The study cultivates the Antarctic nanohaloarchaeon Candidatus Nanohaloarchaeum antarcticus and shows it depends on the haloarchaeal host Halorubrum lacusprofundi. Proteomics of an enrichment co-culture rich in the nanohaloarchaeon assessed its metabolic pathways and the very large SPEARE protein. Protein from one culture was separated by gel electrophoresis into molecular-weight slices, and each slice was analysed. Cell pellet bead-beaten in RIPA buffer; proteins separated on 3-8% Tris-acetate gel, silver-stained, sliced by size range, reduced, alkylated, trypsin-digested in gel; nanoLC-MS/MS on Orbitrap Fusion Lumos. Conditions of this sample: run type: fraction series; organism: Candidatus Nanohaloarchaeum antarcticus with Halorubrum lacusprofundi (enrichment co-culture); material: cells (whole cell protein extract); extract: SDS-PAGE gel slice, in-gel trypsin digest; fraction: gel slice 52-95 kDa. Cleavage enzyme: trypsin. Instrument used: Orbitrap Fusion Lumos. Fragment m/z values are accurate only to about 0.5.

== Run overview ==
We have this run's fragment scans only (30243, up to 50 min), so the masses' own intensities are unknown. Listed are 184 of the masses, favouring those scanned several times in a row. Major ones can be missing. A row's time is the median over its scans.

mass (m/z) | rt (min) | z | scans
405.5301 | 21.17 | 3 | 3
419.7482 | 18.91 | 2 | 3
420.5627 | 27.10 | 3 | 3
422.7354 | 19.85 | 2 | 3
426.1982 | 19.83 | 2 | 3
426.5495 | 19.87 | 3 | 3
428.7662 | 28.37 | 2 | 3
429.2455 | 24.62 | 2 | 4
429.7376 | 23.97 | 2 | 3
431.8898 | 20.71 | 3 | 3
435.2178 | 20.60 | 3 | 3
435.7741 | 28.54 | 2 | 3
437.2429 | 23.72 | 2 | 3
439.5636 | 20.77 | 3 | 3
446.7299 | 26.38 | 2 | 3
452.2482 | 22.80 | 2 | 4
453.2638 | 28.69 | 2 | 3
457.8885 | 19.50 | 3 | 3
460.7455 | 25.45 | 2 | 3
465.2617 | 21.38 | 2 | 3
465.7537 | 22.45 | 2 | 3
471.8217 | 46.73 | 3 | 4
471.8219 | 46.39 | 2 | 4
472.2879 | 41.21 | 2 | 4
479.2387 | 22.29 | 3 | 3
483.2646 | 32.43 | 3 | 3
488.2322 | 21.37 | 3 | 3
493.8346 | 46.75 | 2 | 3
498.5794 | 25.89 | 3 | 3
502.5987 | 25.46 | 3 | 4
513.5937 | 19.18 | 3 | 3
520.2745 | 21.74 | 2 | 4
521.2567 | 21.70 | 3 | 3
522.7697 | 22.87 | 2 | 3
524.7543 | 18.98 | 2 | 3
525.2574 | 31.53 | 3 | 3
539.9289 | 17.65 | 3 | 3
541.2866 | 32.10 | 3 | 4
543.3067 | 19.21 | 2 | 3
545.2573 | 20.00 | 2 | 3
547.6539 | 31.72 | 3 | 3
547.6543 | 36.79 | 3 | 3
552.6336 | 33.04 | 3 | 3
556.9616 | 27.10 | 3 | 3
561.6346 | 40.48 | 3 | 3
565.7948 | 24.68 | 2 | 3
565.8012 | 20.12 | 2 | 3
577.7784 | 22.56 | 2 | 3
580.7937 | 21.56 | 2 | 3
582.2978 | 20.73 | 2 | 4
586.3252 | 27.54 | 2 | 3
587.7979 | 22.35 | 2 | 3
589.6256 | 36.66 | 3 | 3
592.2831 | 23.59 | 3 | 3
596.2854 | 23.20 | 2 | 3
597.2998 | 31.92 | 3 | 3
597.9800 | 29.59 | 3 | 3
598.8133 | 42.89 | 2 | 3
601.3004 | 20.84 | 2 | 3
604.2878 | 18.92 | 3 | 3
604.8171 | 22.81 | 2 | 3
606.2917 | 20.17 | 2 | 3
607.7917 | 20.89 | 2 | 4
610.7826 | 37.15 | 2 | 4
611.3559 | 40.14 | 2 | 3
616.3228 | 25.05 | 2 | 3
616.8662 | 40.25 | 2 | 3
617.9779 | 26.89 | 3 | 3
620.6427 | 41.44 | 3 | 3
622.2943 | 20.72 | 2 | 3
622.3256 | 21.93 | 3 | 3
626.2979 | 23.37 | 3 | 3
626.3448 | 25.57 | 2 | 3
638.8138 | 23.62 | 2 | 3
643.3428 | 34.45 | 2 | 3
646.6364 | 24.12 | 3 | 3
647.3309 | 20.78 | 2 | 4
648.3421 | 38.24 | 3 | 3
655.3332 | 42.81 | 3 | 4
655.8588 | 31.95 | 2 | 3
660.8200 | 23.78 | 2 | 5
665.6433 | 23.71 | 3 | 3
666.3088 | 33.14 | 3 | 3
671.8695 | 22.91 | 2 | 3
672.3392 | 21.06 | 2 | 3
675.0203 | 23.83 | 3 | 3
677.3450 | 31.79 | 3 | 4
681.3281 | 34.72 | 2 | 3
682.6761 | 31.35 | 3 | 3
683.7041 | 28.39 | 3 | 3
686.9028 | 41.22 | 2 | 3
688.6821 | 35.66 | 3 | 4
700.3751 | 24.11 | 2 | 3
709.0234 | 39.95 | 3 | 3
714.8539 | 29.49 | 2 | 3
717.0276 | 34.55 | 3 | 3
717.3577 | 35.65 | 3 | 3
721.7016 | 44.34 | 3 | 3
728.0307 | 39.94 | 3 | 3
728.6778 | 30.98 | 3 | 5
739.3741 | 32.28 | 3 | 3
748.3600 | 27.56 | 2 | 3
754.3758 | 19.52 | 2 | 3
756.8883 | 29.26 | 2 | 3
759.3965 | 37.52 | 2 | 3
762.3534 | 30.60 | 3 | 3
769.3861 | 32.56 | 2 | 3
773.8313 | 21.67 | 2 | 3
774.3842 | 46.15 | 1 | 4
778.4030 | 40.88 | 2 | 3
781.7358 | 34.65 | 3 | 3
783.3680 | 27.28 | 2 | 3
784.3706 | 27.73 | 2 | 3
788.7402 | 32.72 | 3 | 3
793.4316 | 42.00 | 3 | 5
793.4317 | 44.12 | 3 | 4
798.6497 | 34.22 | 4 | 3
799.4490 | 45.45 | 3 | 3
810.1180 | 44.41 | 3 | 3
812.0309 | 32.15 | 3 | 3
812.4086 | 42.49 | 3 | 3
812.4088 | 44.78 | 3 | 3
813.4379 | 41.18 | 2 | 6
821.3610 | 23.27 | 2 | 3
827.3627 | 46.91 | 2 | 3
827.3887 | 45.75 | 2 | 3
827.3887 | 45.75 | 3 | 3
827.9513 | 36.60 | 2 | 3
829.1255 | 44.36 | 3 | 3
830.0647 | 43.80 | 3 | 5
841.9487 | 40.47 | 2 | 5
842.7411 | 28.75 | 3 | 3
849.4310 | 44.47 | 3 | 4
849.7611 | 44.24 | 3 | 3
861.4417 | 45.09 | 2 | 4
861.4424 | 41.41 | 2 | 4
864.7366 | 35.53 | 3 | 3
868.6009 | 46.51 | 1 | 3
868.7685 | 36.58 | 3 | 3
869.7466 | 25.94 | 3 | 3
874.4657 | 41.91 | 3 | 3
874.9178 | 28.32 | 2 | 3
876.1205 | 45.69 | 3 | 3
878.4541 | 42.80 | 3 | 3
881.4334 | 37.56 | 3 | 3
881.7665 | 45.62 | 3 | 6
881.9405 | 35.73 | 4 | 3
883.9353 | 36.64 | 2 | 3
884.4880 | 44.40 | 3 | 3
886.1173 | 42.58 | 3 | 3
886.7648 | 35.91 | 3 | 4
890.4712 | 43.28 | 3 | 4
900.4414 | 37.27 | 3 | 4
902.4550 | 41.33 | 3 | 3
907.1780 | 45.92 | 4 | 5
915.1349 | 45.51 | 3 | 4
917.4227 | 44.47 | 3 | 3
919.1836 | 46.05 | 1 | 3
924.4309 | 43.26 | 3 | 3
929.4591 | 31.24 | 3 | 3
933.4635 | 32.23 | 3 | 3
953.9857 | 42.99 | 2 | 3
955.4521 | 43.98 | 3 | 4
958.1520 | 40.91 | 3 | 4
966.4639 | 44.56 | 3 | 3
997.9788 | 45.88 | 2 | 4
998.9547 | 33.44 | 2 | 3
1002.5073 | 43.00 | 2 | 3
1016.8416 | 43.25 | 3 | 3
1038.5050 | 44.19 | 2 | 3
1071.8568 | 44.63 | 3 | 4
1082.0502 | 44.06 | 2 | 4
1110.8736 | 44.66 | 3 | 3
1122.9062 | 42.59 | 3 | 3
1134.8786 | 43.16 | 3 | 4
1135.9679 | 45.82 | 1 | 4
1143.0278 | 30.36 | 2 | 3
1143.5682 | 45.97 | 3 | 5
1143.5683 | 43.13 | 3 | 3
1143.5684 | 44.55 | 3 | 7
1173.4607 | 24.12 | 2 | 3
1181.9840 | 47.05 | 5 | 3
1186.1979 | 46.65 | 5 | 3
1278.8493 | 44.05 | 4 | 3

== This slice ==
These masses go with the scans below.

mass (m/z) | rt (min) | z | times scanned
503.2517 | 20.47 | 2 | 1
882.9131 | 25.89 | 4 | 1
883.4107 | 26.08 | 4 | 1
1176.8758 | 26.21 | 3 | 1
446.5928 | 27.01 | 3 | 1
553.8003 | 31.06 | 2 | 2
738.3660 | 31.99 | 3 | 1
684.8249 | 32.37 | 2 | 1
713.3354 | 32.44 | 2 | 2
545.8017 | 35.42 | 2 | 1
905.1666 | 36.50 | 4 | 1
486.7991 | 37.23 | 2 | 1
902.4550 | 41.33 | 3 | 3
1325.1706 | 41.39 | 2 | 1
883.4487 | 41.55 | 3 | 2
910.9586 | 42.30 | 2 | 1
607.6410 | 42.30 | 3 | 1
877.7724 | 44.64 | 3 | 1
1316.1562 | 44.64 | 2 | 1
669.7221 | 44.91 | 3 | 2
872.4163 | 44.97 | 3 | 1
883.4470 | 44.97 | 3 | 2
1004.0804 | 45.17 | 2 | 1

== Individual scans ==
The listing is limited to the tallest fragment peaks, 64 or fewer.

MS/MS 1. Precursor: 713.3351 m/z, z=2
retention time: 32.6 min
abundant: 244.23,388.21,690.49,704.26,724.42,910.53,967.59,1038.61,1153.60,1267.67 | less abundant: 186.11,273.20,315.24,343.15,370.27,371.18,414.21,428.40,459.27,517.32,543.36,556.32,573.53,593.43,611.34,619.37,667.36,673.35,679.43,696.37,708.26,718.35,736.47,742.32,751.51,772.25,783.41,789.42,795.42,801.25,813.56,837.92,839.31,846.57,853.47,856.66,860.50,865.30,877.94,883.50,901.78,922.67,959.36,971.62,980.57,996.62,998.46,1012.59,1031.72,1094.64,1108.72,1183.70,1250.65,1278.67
Assignments: 244.23 y2 +PK; 315.24 y3 +A; 428.40 y4 +L; 543.36 y5 +D; 690.49 y6 +F; 853.47 y7 +Y; 910.53 y8 +G; 967.59 y9 +G; 1038.61 y10 +A; 1153.60 y11 +D; 1267.67 y12 +N; 273.20 b2 +(cam)-TN; 388.21 b3 +D; 459.27 b4 +A; 736.47 b7 +GGY; 883.50 b8 +F; 998.46 b9 +D; 1250.65 y12-NH3; 370.27 b3-H2O; 371.18 b3-NH3; 556.32 b6-NH3; 718.35 b7-H2O; 704.26 precursor-H2O^2+
Interpretation: (cam)-TNDAGGYFDLAPK - tentative

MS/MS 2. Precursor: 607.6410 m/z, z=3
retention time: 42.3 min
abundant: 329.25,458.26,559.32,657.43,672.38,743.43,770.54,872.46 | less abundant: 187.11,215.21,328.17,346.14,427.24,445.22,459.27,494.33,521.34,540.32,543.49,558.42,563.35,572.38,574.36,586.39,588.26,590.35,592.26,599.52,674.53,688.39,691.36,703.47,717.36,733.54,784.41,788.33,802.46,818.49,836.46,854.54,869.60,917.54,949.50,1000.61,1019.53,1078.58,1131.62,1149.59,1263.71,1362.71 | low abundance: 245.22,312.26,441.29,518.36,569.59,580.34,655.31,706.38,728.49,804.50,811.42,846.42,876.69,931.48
Assignments: 329.25 y3 +PGR; 458.26 y4 +E; 559.32 y5 +T; 672.38 y6 +I; 743.43 y7 +A; 872.46 y8 +E; 1019.53 y9 +F; 1263.71 y11 +DE; 1362.71 y12 +V; 215.21 b2 +TL; 346.14 b3 +M; 558.42 b5 +LV; 802.46 b7 +DE; 949.50 b8 +F; 1078.58 b9 +E; 1149.59 b10 +A; 312.26 y3-NH3; 328.17 b3-H2O; 784.41 b7-H2O; 931.48 b8-H2O; 187.11 a2
Interpretation: TLMLVDEFEAITEPGR - firm

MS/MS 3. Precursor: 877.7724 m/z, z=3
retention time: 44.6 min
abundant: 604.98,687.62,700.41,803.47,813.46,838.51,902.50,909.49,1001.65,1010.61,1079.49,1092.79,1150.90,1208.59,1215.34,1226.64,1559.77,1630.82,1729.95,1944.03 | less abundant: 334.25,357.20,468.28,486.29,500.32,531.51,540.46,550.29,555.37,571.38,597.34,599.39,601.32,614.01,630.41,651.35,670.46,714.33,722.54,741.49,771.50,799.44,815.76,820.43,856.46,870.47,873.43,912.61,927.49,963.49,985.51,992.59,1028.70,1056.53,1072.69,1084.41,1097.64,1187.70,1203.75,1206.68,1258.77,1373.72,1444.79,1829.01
Assignments: 803.47 y7; 902.50 y8 +V; 1001.65 y9 +V; 1072.69 y10 +A; 1187.70 y11 +D; 1258.77 y12 +A; 741.49 y21^3+; 468.28 b5; 597.34 b6 +E; 838.51 b8 +KL; 909.49 b9 +A; 1010.61 b10 +T; 1097.64 b11 +S; 1226.64 b12 +E; 614.01 b12^2+; 1373.72 b13 +F; 687.62 b13^2+; 1444.79 b14 +A; 1559.77 b15 +D; 1630.82 b16 +A; 815.76 b16^2+; 1729.95 b17 +V; 1829.01 b18 +V; 1944.03 b19 +D; 1150.90 b22^2+ +KID; 1215.34 b23^2+ +E; 670.46 y6-H2O; 820.43 b8-H2O; 992.59 b10-H2O; 604.98 b12-H2O^2+; 771.50 b15-H2O^2+; 856.46 b17-H2O^2+; 963.49 b19-H2O^2+
Interpretation: (pyro)-QIEGGEKLATSEFADAVVDKIDELA - firm

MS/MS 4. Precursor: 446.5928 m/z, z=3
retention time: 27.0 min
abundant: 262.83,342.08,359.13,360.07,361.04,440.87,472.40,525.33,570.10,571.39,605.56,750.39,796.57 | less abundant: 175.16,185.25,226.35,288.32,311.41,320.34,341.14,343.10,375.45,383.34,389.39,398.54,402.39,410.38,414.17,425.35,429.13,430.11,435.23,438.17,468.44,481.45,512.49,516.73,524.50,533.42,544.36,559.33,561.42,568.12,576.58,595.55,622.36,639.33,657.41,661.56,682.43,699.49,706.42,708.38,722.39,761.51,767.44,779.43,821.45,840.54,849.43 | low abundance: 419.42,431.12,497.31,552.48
Assignments: 175.16 y1 +R; 288.32 y2 +I; 359.13 y3 +A; 472.40 y4 +L; 571.39 y5 +V; 699.49 y6 +Q; 796.57 y7 +P; 570.10 y10^2+ +ARD; 605.56 y11^2+ +A; 639.33 b6; 320.34 b6^2+; 767.44 b7 +Q; 682.43 y6-NH3; 375.45 b7-H2O^2+; 440.87 precursor-H2O^3+
Interpretation: QAARDPQVLAIR - firm

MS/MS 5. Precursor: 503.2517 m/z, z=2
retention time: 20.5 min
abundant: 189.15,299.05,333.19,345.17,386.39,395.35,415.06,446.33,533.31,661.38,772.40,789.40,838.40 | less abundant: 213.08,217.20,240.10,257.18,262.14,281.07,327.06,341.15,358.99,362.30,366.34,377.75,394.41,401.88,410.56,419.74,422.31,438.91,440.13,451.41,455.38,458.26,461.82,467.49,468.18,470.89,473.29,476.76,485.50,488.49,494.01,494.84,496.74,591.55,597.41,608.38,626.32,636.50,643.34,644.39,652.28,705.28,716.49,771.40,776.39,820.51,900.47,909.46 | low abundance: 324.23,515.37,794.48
Assignments: 262.14 y2 +SR; 333.19 y3 +A; 446.33 y4 +L; 533.31 y5 +S; 661.38 y6 +Q; 789.40 y7 +Q; 395.35 y7^2+; 217.20 b2 +SE; 345.17 b3 +Q; 473.29 b4 +Q; 515.37 y5-H2O; 643.34 y6-H2O; 644.39 y6-NH3; 771.40 y7-H2O; 772.40 y7-NH3; 386.39 y7-H2O^2+; 900.47 y8-H2O; 327.06 b3-H2O; 189.15 a2
Interpretation: SEQQSLASR - firm

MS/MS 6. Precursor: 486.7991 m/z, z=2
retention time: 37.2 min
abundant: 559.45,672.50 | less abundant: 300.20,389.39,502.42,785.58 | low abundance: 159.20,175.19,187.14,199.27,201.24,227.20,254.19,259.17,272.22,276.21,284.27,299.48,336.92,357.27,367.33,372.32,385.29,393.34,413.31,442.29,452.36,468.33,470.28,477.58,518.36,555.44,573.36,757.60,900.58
Assignments: 175.19 y1 +R; 276.21 y2 +T; 389.39 y3 +I; 502.42 y4 +L; 559.45 y5 +G; 672.50 y6 +L; 785.58 y7 +I; 900.58 y8 +D; 187.14 b2 +AD; 300.20 b3 +I; 413.31 b4 +L; 470.28 b5 +G; 272.22 a3; 385.29 a4
Interpretation: ADILGLITR selected as M+1 - firm

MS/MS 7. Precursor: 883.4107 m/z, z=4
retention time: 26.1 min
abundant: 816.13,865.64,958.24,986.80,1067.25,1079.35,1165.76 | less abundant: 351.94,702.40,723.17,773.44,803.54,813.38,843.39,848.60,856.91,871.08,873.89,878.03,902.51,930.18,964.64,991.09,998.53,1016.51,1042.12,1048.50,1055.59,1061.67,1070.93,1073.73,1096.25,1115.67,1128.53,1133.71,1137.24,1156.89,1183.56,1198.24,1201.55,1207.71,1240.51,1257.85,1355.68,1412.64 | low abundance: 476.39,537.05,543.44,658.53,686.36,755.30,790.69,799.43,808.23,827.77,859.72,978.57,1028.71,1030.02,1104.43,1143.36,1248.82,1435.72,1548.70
Assignments: 476.39 y4; 702.40 y6 +PE; 351.94 y6^2+; 803.54 y7 +T; 902.51 y8 +V; 816.13 y15^2+; 865.64 y16^2+ +V; 958.24 y18^2+ +GQ; 986.80 y19^2+ +G; 1079.35 y21^2+ +GQ; 1257.85 y25^2+; 991.09 y30^3+; 1048.50 y32^3+ +GD; 1067.25 y33^3+ +G; 1096.25 y34^3+ +S; 773.44 b9; 1016.51 b12 +GAN(deam); 1201.55 b14 +GQ; 808.23 b19^2+; 755.30 b9-H2O; 813.38 b10-NH3; 998.53 b12-H2O; 1183.56 b14-H2O; 1240.51 b15-H2O; 1412.64 b17-H2O; 799.43 b19-H2O^2+
Interpretation: EGGSGGDGRGAN(deam)GQGDGQGGQVGEERGTVVTPEITSR selected as M+1 - fair

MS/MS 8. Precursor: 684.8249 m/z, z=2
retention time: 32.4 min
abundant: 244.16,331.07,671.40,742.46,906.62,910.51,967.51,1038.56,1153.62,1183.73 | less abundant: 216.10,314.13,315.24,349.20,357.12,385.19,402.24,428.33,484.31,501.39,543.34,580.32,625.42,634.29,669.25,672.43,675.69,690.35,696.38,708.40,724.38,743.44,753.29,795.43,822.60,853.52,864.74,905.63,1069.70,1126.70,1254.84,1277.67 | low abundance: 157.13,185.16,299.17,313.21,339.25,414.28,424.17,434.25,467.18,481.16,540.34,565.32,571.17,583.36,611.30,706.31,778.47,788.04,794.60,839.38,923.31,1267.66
Assignments: 244.16 y2 +PK; 315.24 y3 +A; 428.33 y4 +L; 543.34 y5 +D; 690.35 y6 +F; 853.52 y7 +Y; 910.51 y8 +G; 967.51 y9 +G; 484.31 y9^2+; 1038.56 y10 +A; 1153.62 y11 +D; 1267.66 y12 +N; 634.29 y12^2+; 216.10 b2 +TN; 331.07 b3 +D; 402.24 b4 +A; 313.21 b3-H2O; 314.13 b3-NH3; 385.19 b4-NH3; 923.31 b9-H2O
Interpretation: TNDAGGYFDLAPK - firm

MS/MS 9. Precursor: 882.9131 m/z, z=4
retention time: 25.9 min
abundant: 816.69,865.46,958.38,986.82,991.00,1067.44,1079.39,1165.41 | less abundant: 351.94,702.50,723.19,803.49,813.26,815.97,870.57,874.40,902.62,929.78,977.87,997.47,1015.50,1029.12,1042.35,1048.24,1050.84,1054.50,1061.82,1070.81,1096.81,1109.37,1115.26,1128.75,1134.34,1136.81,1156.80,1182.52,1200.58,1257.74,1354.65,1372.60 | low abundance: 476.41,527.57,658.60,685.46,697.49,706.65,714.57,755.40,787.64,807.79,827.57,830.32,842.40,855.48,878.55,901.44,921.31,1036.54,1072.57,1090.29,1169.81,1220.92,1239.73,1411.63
Assignments: 476.41 y4; 702.50 y6 +PE; 351.94 y6^2+; 803.49 y7 +T; 902.62 y8 +V; 723.19 y13^2+; 787.64 y14^2+ +E; 815.97 y15^2+ +G; 865.46 y16^2+ +V; 929.78 y17^2+ +Q; 958.38 y18^2+ +G; 986.82 y19^2+ +G; 1050.84 y20^2+ +Q; 1079.39 y21^2+ +G; 1136.81 y22^2+ +D; 1165.41 y23^2+ +G; 1029.12 y31^3+; 1048.24 y32^3+ +G; 1115.26 y35^3+ +GSG; 830.32 b10; 901.44 b11 +A; 1015.50 b12 +N; 1072.57 b13 +G; 1200.58 b14 +Q; 1372.60 b16 +GD; 807.79 b19^2+ +GQG; 755.40 b9-H2O; 813.26 b10-NH3; 997.47 b12-H2O; 1054.50 b13-H2O; 1182.52 b14-H2O; 1411.63 b17-H2O; 878.55 precursor-H2O^4+
Interpretation: EGGSGGDGRGANGQGDGQGGQVGEERGTVVTPEITSR - firm

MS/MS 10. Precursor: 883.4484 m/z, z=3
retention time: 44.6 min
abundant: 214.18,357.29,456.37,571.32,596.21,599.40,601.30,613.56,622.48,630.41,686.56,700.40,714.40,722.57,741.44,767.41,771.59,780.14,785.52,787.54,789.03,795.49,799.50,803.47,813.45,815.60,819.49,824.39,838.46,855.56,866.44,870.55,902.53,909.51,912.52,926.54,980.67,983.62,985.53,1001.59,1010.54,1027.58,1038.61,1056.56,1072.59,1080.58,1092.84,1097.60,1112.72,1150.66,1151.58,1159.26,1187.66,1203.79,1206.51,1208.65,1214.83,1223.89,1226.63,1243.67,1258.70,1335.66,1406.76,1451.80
Relative to scan 3, the neutral mass is about 17.03 Da heavier. The peaks in common include that scan's y7, y8, y9, y10, y11, y12 and y21^3+. Moved by the same mass, divided by the ion's charge: scan 3's b8 to 855.56, b9 to 926.54, b10 to 1027.58, b12 to 1243.67, b12^2+ to 622.48.
Assignments: 803.47 y7; 902.53 y8 +V; 1001.59 y9 +V; 1072.59 y10 +A; 1187.66 y11 +D; 1258.70 y12 +A; 741.44 y21^3+; 855.56 b8; 926.54 b9 +A; 1027.58 b10 +T; 1243.67 b12 +SE; 622.48 b12^2+; 789.03 b15^2+ +FAD; 824.39 b16^2+ +A; 1159.26 b22^2+; 1223.89 b23^2+ +E; 785.52 y7-H2O; 983.62 y9-H2O; 909.51 b9-NH3; 1097.60 b11-NH3; 214.18 a2
Interpretation: QIEGGEKLATSEFADAVVDKIDELA - firm

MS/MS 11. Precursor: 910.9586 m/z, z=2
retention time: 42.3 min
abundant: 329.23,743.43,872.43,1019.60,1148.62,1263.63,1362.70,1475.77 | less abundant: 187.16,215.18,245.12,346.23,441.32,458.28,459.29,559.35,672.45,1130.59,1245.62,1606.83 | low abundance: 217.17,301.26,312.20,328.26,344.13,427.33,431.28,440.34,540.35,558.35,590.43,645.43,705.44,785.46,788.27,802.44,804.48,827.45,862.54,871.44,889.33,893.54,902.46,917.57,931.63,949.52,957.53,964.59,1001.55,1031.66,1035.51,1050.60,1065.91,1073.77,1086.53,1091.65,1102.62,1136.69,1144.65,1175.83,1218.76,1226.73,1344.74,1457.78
The same neutral mass as scan 2, at another charge and at about the same time. Shared peaks include that scan's y4, y5, y6, y7, y8, y9, y11 and y12.
Assignments: 329.23 y3 +PGR; 458.28 y4 +E; 559.35 y5 +T; 672.45 y6 +I; 743.43 y7 +A; 872.43 y8 +E; 1019.60 y9 +F; 1148.62 y10 +E; 1263.63 y11 +D; 1362.70 y12 +V; 1475.77 y13 +L; 1606.83 y14 +M; 215.18 b2 +TL; 346.23 b3 +M; 459.29 b4 +L; 558.35 b5 +V; 802.44 b7 +DE; 949.52 b8 +F; 312.20 y3-NH3; 440.34 y4-H2O; 1001.55 y9-H2O; 1130.59 y10-H2O; 1245.62 y11-H2O; 1344.74 y12-H2O; 1457.78 y13-H2O; 328.26 b3-H2O; 540.35 b5-H2O; 785.46 b7-NH3; 931.63 b8-H2O; 187.16 a2; 431.28 a4; 645.43 a6; 1050.60 a9
Interpretation: TLMLVDEFEAITEPGR - firm

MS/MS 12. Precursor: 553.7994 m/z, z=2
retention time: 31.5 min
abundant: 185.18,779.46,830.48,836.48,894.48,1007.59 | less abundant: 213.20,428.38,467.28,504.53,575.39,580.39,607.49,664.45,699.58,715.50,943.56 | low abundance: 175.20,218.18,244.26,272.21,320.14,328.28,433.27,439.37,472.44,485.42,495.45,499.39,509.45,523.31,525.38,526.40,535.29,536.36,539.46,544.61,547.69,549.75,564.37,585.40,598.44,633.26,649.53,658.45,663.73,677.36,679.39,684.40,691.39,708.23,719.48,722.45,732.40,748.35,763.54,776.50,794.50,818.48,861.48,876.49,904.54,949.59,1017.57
Assignments: 218.18 y2 +AK; 428.38 y4 +PI; 575.39 y5 +F; 722.45 y6 +M(ox); 779.46 y7 +G; 894.48 y8 +D; 1007.59 y9 +L; 504.53 y9^2+; 213.20 b2 +VL; 328.28 b3 +D; 679.39 b6 +GM(ox)F; 776.50 b7 +P; 876.49 y8-H2O; 185.18 a2; 861.48 a8
Interpretation: VLDGM(ox)FPIAK - firm

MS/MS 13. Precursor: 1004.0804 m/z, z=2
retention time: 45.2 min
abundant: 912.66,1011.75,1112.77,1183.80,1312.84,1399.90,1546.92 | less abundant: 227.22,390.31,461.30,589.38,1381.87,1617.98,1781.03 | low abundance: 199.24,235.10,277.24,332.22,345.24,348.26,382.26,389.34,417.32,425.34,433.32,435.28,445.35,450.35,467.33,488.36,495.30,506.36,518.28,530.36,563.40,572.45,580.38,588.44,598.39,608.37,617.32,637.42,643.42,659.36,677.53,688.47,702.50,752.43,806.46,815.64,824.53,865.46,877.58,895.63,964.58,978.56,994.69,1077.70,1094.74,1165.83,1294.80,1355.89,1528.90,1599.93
Assignments: 389.34 y3 +ITR; 488.36 y4 +V; 589.38 y5 +T; 702.50 y6 +L; 815.64 y7 +L; 912.66 y8 +P; 1011.75 y9 +V; 506.36 y9^2+; 1112.77 y10 +T; 1183.80 y11 +A; 1312.84 y12 +E; 1399.90 y13 +S; 1546.92 y14 +F; 1617.98 y15 +A; 1781.03 y16 +Y; 227.22 b2 +LL; 390.31 b3 +Y; 461.30 b4 +A; 608.37 b5 +F; 824.53 b7 +SE; 994.69 y9-NH3; 1094.74 y10-H2O; 1165.83 y11-H2O; 1294.80 y12-H2O; 1381.87 y13-H2O; 1528.90 y14-H2O; 1599.93 y15-H2O; 677.53 b6-H2O; 806.46 b7-H2O; 978.56 b9-H2O; 199.24 a2; 433.32 a4; 580.38 a5
Interpretation: LLYAFSEATVPLLTVITR - firm

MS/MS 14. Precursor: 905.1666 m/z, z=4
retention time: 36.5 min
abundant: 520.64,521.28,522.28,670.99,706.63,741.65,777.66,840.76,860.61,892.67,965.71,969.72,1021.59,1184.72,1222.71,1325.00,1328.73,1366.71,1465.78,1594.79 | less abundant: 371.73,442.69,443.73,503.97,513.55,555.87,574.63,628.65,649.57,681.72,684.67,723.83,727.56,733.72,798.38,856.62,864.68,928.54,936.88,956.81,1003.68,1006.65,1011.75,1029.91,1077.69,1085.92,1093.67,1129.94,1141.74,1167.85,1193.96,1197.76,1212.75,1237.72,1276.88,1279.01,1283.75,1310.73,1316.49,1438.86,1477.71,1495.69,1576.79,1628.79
Assignments: 520.64 y4; 649.57 y5 +E; 706.63 y6 +G; 777.66 y7 +A; 892.67 y8 +D; 1021.59 y9 +E; 1184.72 y10 +Y; 1283.75 y11 +V; 1011.75 y18^2+; 1212.75 y22^2+; 1276.88 y24^2+ +GA; 741.65 b8; 840.76 b9 +V; 969.72 b10 +E; 1003.68 y9-H2O; 1316.49 y25-H2O^2+; 1325.00 y25^2+ or a15
Interpretation: ALDAALDAVEPGATGEDVHAAAC(cam)EVYEDAGEPTFR - good

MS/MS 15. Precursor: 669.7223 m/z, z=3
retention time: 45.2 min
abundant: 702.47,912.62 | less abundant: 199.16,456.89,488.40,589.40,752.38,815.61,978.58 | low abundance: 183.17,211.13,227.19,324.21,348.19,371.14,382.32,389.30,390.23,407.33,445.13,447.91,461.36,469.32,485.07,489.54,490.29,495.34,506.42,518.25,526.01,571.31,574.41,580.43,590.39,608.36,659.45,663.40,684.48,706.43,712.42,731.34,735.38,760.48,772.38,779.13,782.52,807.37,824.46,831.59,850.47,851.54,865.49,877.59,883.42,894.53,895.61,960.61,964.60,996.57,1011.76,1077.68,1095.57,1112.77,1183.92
Same neutral mass as scan 13, in a different charge state and at about the same time. Recurring here: that scan's y5, y6, y7, y8, y9, y9^2+, y10 and y11.
Assignments: 389.30 y3 +ITR; 488.40 y4 +V; 589.40 y5 +T; 702.47 y6 +L; 815.61 y7 +L; 912.62 y8 +P; 456.89 y8^2+; 1011.76 y9 +V; 506.42 y9^2+; 1112.77 y10 +T; 1183.92 y11 +A; 227.19 b2 +LL; 608.36 b5 +YAF; 824.46 b7 +SE; 996.57 b9 +AT; 978.58 b9-H2O; 1077.68 b10-H2O; 199.16 a2; 580.43 a5
Interpretation: LLYAFSEATVPLLTVITR - good; LLYAYAEATVPLLTVITR - speculative

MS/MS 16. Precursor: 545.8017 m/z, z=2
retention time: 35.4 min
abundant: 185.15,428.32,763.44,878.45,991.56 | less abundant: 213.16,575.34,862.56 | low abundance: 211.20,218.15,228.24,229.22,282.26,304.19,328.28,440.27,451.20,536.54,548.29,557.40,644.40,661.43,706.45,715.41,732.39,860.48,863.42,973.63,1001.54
Against scan 12, this peptide measures about 16.00 Da lighter. Shared peaks include scan 12's b2, b3, y2, y4 and y5. Shifted by that mass: scan 12's y6 to 706.45, y7 to 763.44, y8 to 878.45, y9 to 991.56.
Assignments: 218.15 y2 +AK; 428.32 y4 +PI; 575.34 y5 +F; 706.45 y6 +M; 763.44 y7 +G; 878.45 y8 +D; 991.56 y9 +L; 213.16 b2 +VL; 328.28 b3 +D; 860.48 y8-H2O; 185.15 a2; 732.39 a7
Interpretation: VLDGMFPIAK - firm

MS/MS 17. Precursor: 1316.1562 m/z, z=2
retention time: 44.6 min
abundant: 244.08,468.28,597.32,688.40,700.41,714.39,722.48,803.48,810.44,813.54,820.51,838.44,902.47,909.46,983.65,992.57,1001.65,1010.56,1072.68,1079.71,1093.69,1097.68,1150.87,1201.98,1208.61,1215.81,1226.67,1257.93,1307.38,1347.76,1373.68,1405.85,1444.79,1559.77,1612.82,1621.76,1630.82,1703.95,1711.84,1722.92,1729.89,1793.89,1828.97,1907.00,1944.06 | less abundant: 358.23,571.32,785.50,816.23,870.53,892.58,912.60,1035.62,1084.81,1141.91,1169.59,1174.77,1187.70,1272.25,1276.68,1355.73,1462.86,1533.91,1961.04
The same neutral mass as scan 3, at another charge and at about the same time. The peaks in common include scan 3's b18, b19, b22^2+, y7, y8, y9, y10 and y11.
Assignments: 688.40 y6; 803.48 y7 +D; 902.47 y8 +V; 1001.65 y9 +V; 1072.68 y10 +A; 1187.70 y11 +D; 1405.85 y13 +FA; 1621.76 y15 +SE; 1722.92 y16 +T; 1793.89 y17 +A; 1907.00 y18 +L; 468.28 b5; 597.32 b6 +E; 838.44 b8 +KL; 909.46 b9 +A; 1010.56 b10 +T; 1097.68 b11 +S; 1226.67 b12 +E; 1373.68 b13 +F; 1444.79 b14 +A; 1559.77 b15 +D; 1630.82 b16 +A; 816.23 b16^2+; 1729.89 b17 +V; 1828.97 b18 +V; 1944.06 b19 +D; 1150.87 b22^2+ +KID; 785.50 y7-H2O; 983.65 y9-H2O; 1169.59 y11-H2O; 820.51 b8-H2O; 892.58 b9-NH3; 992.57 b10-H2O; 1079.71 b11-H2O; 1208.61 b12-H2O; 1355.73 b13-H2O; 1612.82 b16-H2O; 1711.84 b17-H2O; 810.44 a8; 1307.38 precursor-H2O^2+
Interpretation: (pyro)-QIEGGEKLATSEFADAVVDKIDELA - firm

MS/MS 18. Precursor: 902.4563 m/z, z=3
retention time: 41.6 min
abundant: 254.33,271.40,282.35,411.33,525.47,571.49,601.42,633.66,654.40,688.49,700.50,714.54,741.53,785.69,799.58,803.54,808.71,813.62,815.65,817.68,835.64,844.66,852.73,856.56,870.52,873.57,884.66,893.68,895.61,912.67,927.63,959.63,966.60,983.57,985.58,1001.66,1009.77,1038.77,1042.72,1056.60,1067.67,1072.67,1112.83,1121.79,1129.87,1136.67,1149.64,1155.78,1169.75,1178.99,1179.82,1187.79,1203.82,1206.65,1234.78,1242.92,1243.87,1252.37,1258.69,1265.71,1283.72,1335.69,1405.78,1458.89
Assignments: 688.49 y6; 803.54 y7 +D; 1001.66 y9 +VV; 1072.67 y10 +A; 1258.69 y12 +AD; 1405.78 y13 +F; 741.53 y21^3+; 799.58 b7; 912.67 b8 +L; 983.57 b9 +A; 817.68 b15^2+; 1009.77 b19^2+; 1252.37 b23^2+; 1169.75 y11-H2O; 282.35 b2-NH3; 411.33 b3-NH3; 525.47 b5-NH3; 654.40 b6-NH3; 271.40 a2; 1056.60 a10; 884.66 y8-H2O or a8; 1187.79 y11 or b22^2+
Interpretation: (cam)-QIEGGEKLATSEFADAVVDKIDELA - tentative; QIE(cam)GGEKLATSEFADAVVDKIDELA - speculative; QIEGGE(cam)KLATSEFADAVVDKIDELA - speculative

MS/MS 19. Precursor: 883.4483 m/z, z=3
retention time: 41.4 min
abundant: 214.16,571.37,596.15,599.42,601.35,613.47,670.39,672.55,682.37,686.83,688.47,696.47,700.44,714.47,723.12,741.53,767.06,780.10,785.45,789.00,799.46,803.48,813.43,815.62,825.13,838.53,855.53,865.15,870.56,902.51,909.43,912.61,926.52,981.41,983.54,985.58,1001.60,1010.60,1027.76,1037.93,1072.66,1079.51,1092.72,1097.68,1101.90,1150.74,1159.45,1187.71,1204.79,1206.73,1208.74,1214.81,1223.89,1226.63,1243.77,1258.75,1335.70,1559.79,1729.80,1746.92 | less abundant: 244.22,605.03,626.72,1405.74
Same precursor as scan 10, but 3 min earlier. Recurring here: that scan's b22^2+, b23^2+, y7, y8, y9, y10, y11 and y12.
Assignments: 688.47 y6; 803.48 y7 +D; 902.51 y8 +V; 1001.60 y9 +V; 1072.66 y10 +A; 1187.71 y11 +D; 1258.75 y12 +A; 1405.74 y13 +F; 855.53 b8; 926.52 b9 +A; 1243.77 b12 +TSE; 789.00 b15^2+ +FAD; 1746.92 b17 +AV; 981.41 b19^2+ +VD; 1101.90 b21^2+ +KI; 1159.45 b22^2+ +D; 1223.89 b23^2+ +E; 670.39 y6-H2O; 785.45 y7-H2O; 983.54 y9-H2O; 838.53 b8-NH3; 1010.60 b10-NH3; 613.47 b12-H2O^2+; 1559.79 b15-NH3; 780.10 b15-H2O^2+; 815.62 b16-H2O^2+; 865.15 b17-H2O^2+; 1092.72 b21-H2O^2+; 1214.81 b23-H2O^2+; 214.16 a2; 714.47 a7
Interpretation: QIEGGEKLATSEFADAVVDKIDELA - firm

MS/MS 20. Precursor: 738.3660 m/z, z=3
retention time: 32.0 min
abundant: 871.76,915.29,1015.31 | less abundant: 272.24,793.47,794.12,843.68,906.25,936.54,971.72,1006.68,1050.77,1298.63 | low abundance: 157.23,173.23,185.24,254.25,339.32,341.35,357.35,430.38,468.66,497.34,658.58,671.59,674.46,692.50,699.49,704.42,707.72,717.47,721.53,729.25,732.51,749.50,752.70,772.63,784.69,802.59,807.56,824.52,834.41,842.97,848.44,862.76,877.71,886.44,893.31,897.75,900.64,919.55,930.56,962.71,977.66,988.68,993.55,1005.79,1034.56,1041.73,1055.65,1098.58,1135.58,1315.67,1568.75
Assignments: 430.38 y3 +RVR; 692.50 y5 +FD; 807.56 y6 +D; 936.54 y7 +E; 1315.67 y10 +YTD; 658.58 y10^2+; 793.47 y13^2+ +NGV; 842.97 y14^2+ +V; 871.76 y15^2+ +G; 915.29 y16^2+ +S; 971.72 y17^2+ +I; 1015.31 y18^2+ +S; 1050.77 y19^2+ +A; 185.24 b2 +LA; 272.24 b3 +S; 674.46 y5-H2O; 919.55 y7-NH3; 1135.58 y9-NH3; 1298.63 y10-NH3; 906.25 y16-H2O^2+; 962.71 y17-H2O^2+; 1041.73 y19-H2O^2+; 254.25 b3-H2O
Interpretation: LASISGVNGVYTDEDFDRVR - firm

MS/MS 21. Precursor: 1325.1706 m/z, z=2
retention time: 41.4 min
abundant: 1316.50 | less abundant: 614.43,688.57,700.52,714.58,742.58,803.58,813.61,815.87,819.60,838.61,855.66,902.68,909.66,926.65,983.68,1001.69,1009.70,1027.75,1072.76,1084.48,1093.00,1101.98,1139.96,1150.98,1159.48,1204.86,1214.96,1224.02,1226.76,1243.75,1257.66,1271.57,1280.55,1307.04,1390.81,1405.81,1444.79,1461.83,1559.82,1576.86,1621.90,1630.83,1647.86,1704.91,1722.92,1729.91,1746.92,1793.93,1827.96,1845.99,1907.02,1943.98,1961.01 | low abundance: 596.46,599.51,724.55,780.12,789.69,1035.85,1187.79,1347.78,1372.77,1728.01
Assignments: 688.57 y6; 803.58 y7 +D; 902.68 y8 +V; 1001.69 y9 +V; 1072.76 y10 +A; 1187.79 y11 +D; 1405.81 y13 +FA; 1621.90 y15 +SE; 1722.92 y16 +T; 1793.93 y17 +A; 1907.02 y18 +L; 1139.96 y22^2+; 614.43 b6; 742.58 b7 +K; 855.66 b8 +L; 926.65 b9 +A; 1027.75 b10 +T; 1243.75 b12 +SE; 1390.81 b13 +F; 1461.83 b14 +A; 1576.86 b15 +D; 1647.86 b16 +A; 1746.92 b17 +V; 1845.99 b18 +V; 1961.01 b19 +D; 1159.48 b22^2+ +KID; 1224.02 b23^2+ +E; 1280.55 b24^2+ +L; 983.68 y9-H2O; 1704.91 y16-H2O; 596.46 b6-H2O; 724.55 b7-H2O; 838.61 b8-NH3; 909.66 b9-NH3; 1009.70 b10-H2O; 1226.76 b12-NH3; 1372.77 b13-H2O; 1444.79 b14-NH3; 1559.82 b15-NH3; 1630.83 b16-NH3; 1729.91 b17-NH3; 1827.96 b18-H2O; 1943.98 b19-NH3; 714.58 a7
Interpretation: QIEGGEKLATSEFADAVVDKIDELA selected as M+1 - firm

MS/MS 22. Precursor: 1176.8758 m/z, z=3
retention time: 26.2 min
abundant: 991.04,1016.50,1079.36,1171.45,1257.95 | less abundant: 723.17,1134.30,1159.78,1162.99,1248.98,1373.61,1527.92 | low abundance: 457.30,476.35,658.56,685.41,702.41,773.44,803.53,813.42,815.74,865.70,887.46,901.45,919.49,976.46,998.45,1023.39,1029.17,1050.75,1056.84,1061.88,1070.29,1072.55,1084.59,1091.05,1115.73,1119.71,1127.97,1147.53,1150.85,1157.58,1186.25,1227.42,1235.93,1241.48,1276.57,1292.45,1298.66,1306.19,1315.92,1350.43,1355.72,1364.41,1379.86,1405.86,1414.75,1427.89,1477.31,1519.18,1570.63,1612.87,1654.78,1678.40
Same neutral mass as scan 9, in a different charge state and at about the same time. The peaks in common include that scan's b11, y4, y6, y13^2+ and y21^2+.
Assignments: 476.35 y4; 702.41 y6 +PE; 1159.78 y11; 1315.92 y12 +R; 723.17 y13^2+ +E; 1079.36 y21^2+; 1257.95 y25^2+; 1134.30 y36^3+; 901.45 b11; 1612.87 y15-H2O; 1070.29 y21-H2O^2+; 998.45 b12-NH3; 1355.72 b16-NH3
Interpretation: EGGSGGDGRGANGQGDGQGGQVGEERGTVVTPEITSR - good

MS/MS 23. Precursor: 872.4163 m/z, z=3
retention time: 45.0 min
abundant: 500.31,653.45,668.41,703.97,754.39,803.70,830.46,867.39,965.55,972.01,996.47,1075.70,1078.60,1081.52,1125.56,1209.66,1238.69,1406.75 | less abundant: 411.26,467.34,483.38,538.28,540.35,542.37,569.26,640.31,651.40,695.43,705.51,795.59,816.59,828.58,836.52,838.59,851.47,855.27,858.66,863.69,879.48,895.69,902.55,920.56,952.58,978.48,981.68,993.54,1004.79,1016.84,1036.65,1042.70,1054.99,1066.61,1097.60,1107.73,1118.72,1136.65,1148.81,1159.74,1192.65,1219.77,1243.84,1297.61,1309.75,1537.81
Assignments: 467.34 y3 +YER; 538.28 y4 +A; 653.45 y5 +D; 754.39 y6 +T; 867.39 y7 +L; 996.47 y8 +E; 1125.56 y9 +E; 1238.69 y10 +I; 1309.75 y11 +A; 1406.75 y12 +P; 703.97 y12^2+; 1537.81 y13 +M; 569.26 b5; 668.41 b6 +V; 965.55 b9 +PEA; 1078.60 b10 +L; 1209.66 b11 +M; 978.48 y8-H2O; 651.40 b6-NH3
Interpretation: YGGQYVPEALMPAIEELTDAYER - firm

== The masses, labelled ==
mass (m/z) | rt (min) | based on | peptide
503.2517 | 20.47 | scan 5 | SEQQSLASR
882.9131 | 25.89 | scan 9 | EGGSGGDGRGANGQGDGQGGQVGEERGTVVTPEITSR
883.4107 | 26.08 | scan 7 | EGGSGGDGRGAN(deam)GQGDGQGGQVGEERGTVVTPEITSR selected as M+1 (uncertain)
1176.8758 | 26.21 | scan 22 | EGGSGGDGRGANGQGDGQGGQVGEERGTVVTPEITSR
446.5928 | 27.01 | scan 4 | QAARDPQVLAIR
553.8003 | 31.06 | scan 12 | VLDGM(ox)FPIAK
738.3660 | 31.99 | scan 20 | LASISGVNGVYTDEDFDRVR
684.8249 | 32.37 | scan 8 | TNDAGGYFDLAPK
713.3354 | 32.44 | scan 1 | (cam)-TNDAGGYFDLAPK (uncertain)
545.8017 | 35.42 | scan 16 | VLDGMFPIAK
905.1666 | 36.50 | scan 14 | ALDAALDAVEPGATGEDVHAAAC(cam)EVYEDAGEPTFR
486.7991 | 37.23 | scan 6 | ADILGLITR selected as M+1
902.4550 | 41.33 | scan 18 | (cam)-QIEGGEKLATSEFADAVVDKIDELA (only a guess)
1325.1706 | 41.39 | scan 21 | QIEGGEKLATSEFADAVVDKIDELA selected as M+1
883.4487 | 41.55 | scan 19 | QIEGGEKLATSEFADAVVDKIDELA
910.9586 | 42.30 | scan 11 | TLMLVDEFEAITEPGR
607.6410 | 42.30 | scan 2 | TLMLVDEFEAITEPGR
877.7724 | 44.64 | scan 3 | (pyro)-QIEGGEKLATSEFADAVVDKIDELA
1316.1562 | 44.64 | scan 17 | (pyro)-QIEGGEKLATSEFADAVVDKIDELA
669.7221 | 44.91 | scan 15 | LLYAFSEATVPLLTVITR
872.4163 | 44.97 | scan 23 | YGGQYVPEALMPAIEELTDAYER
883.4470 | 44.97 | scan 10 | QIEGGEKLATSEFADAVVDKIDELA
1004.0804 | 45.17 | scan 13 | LLYAFSEATVPLLTVITR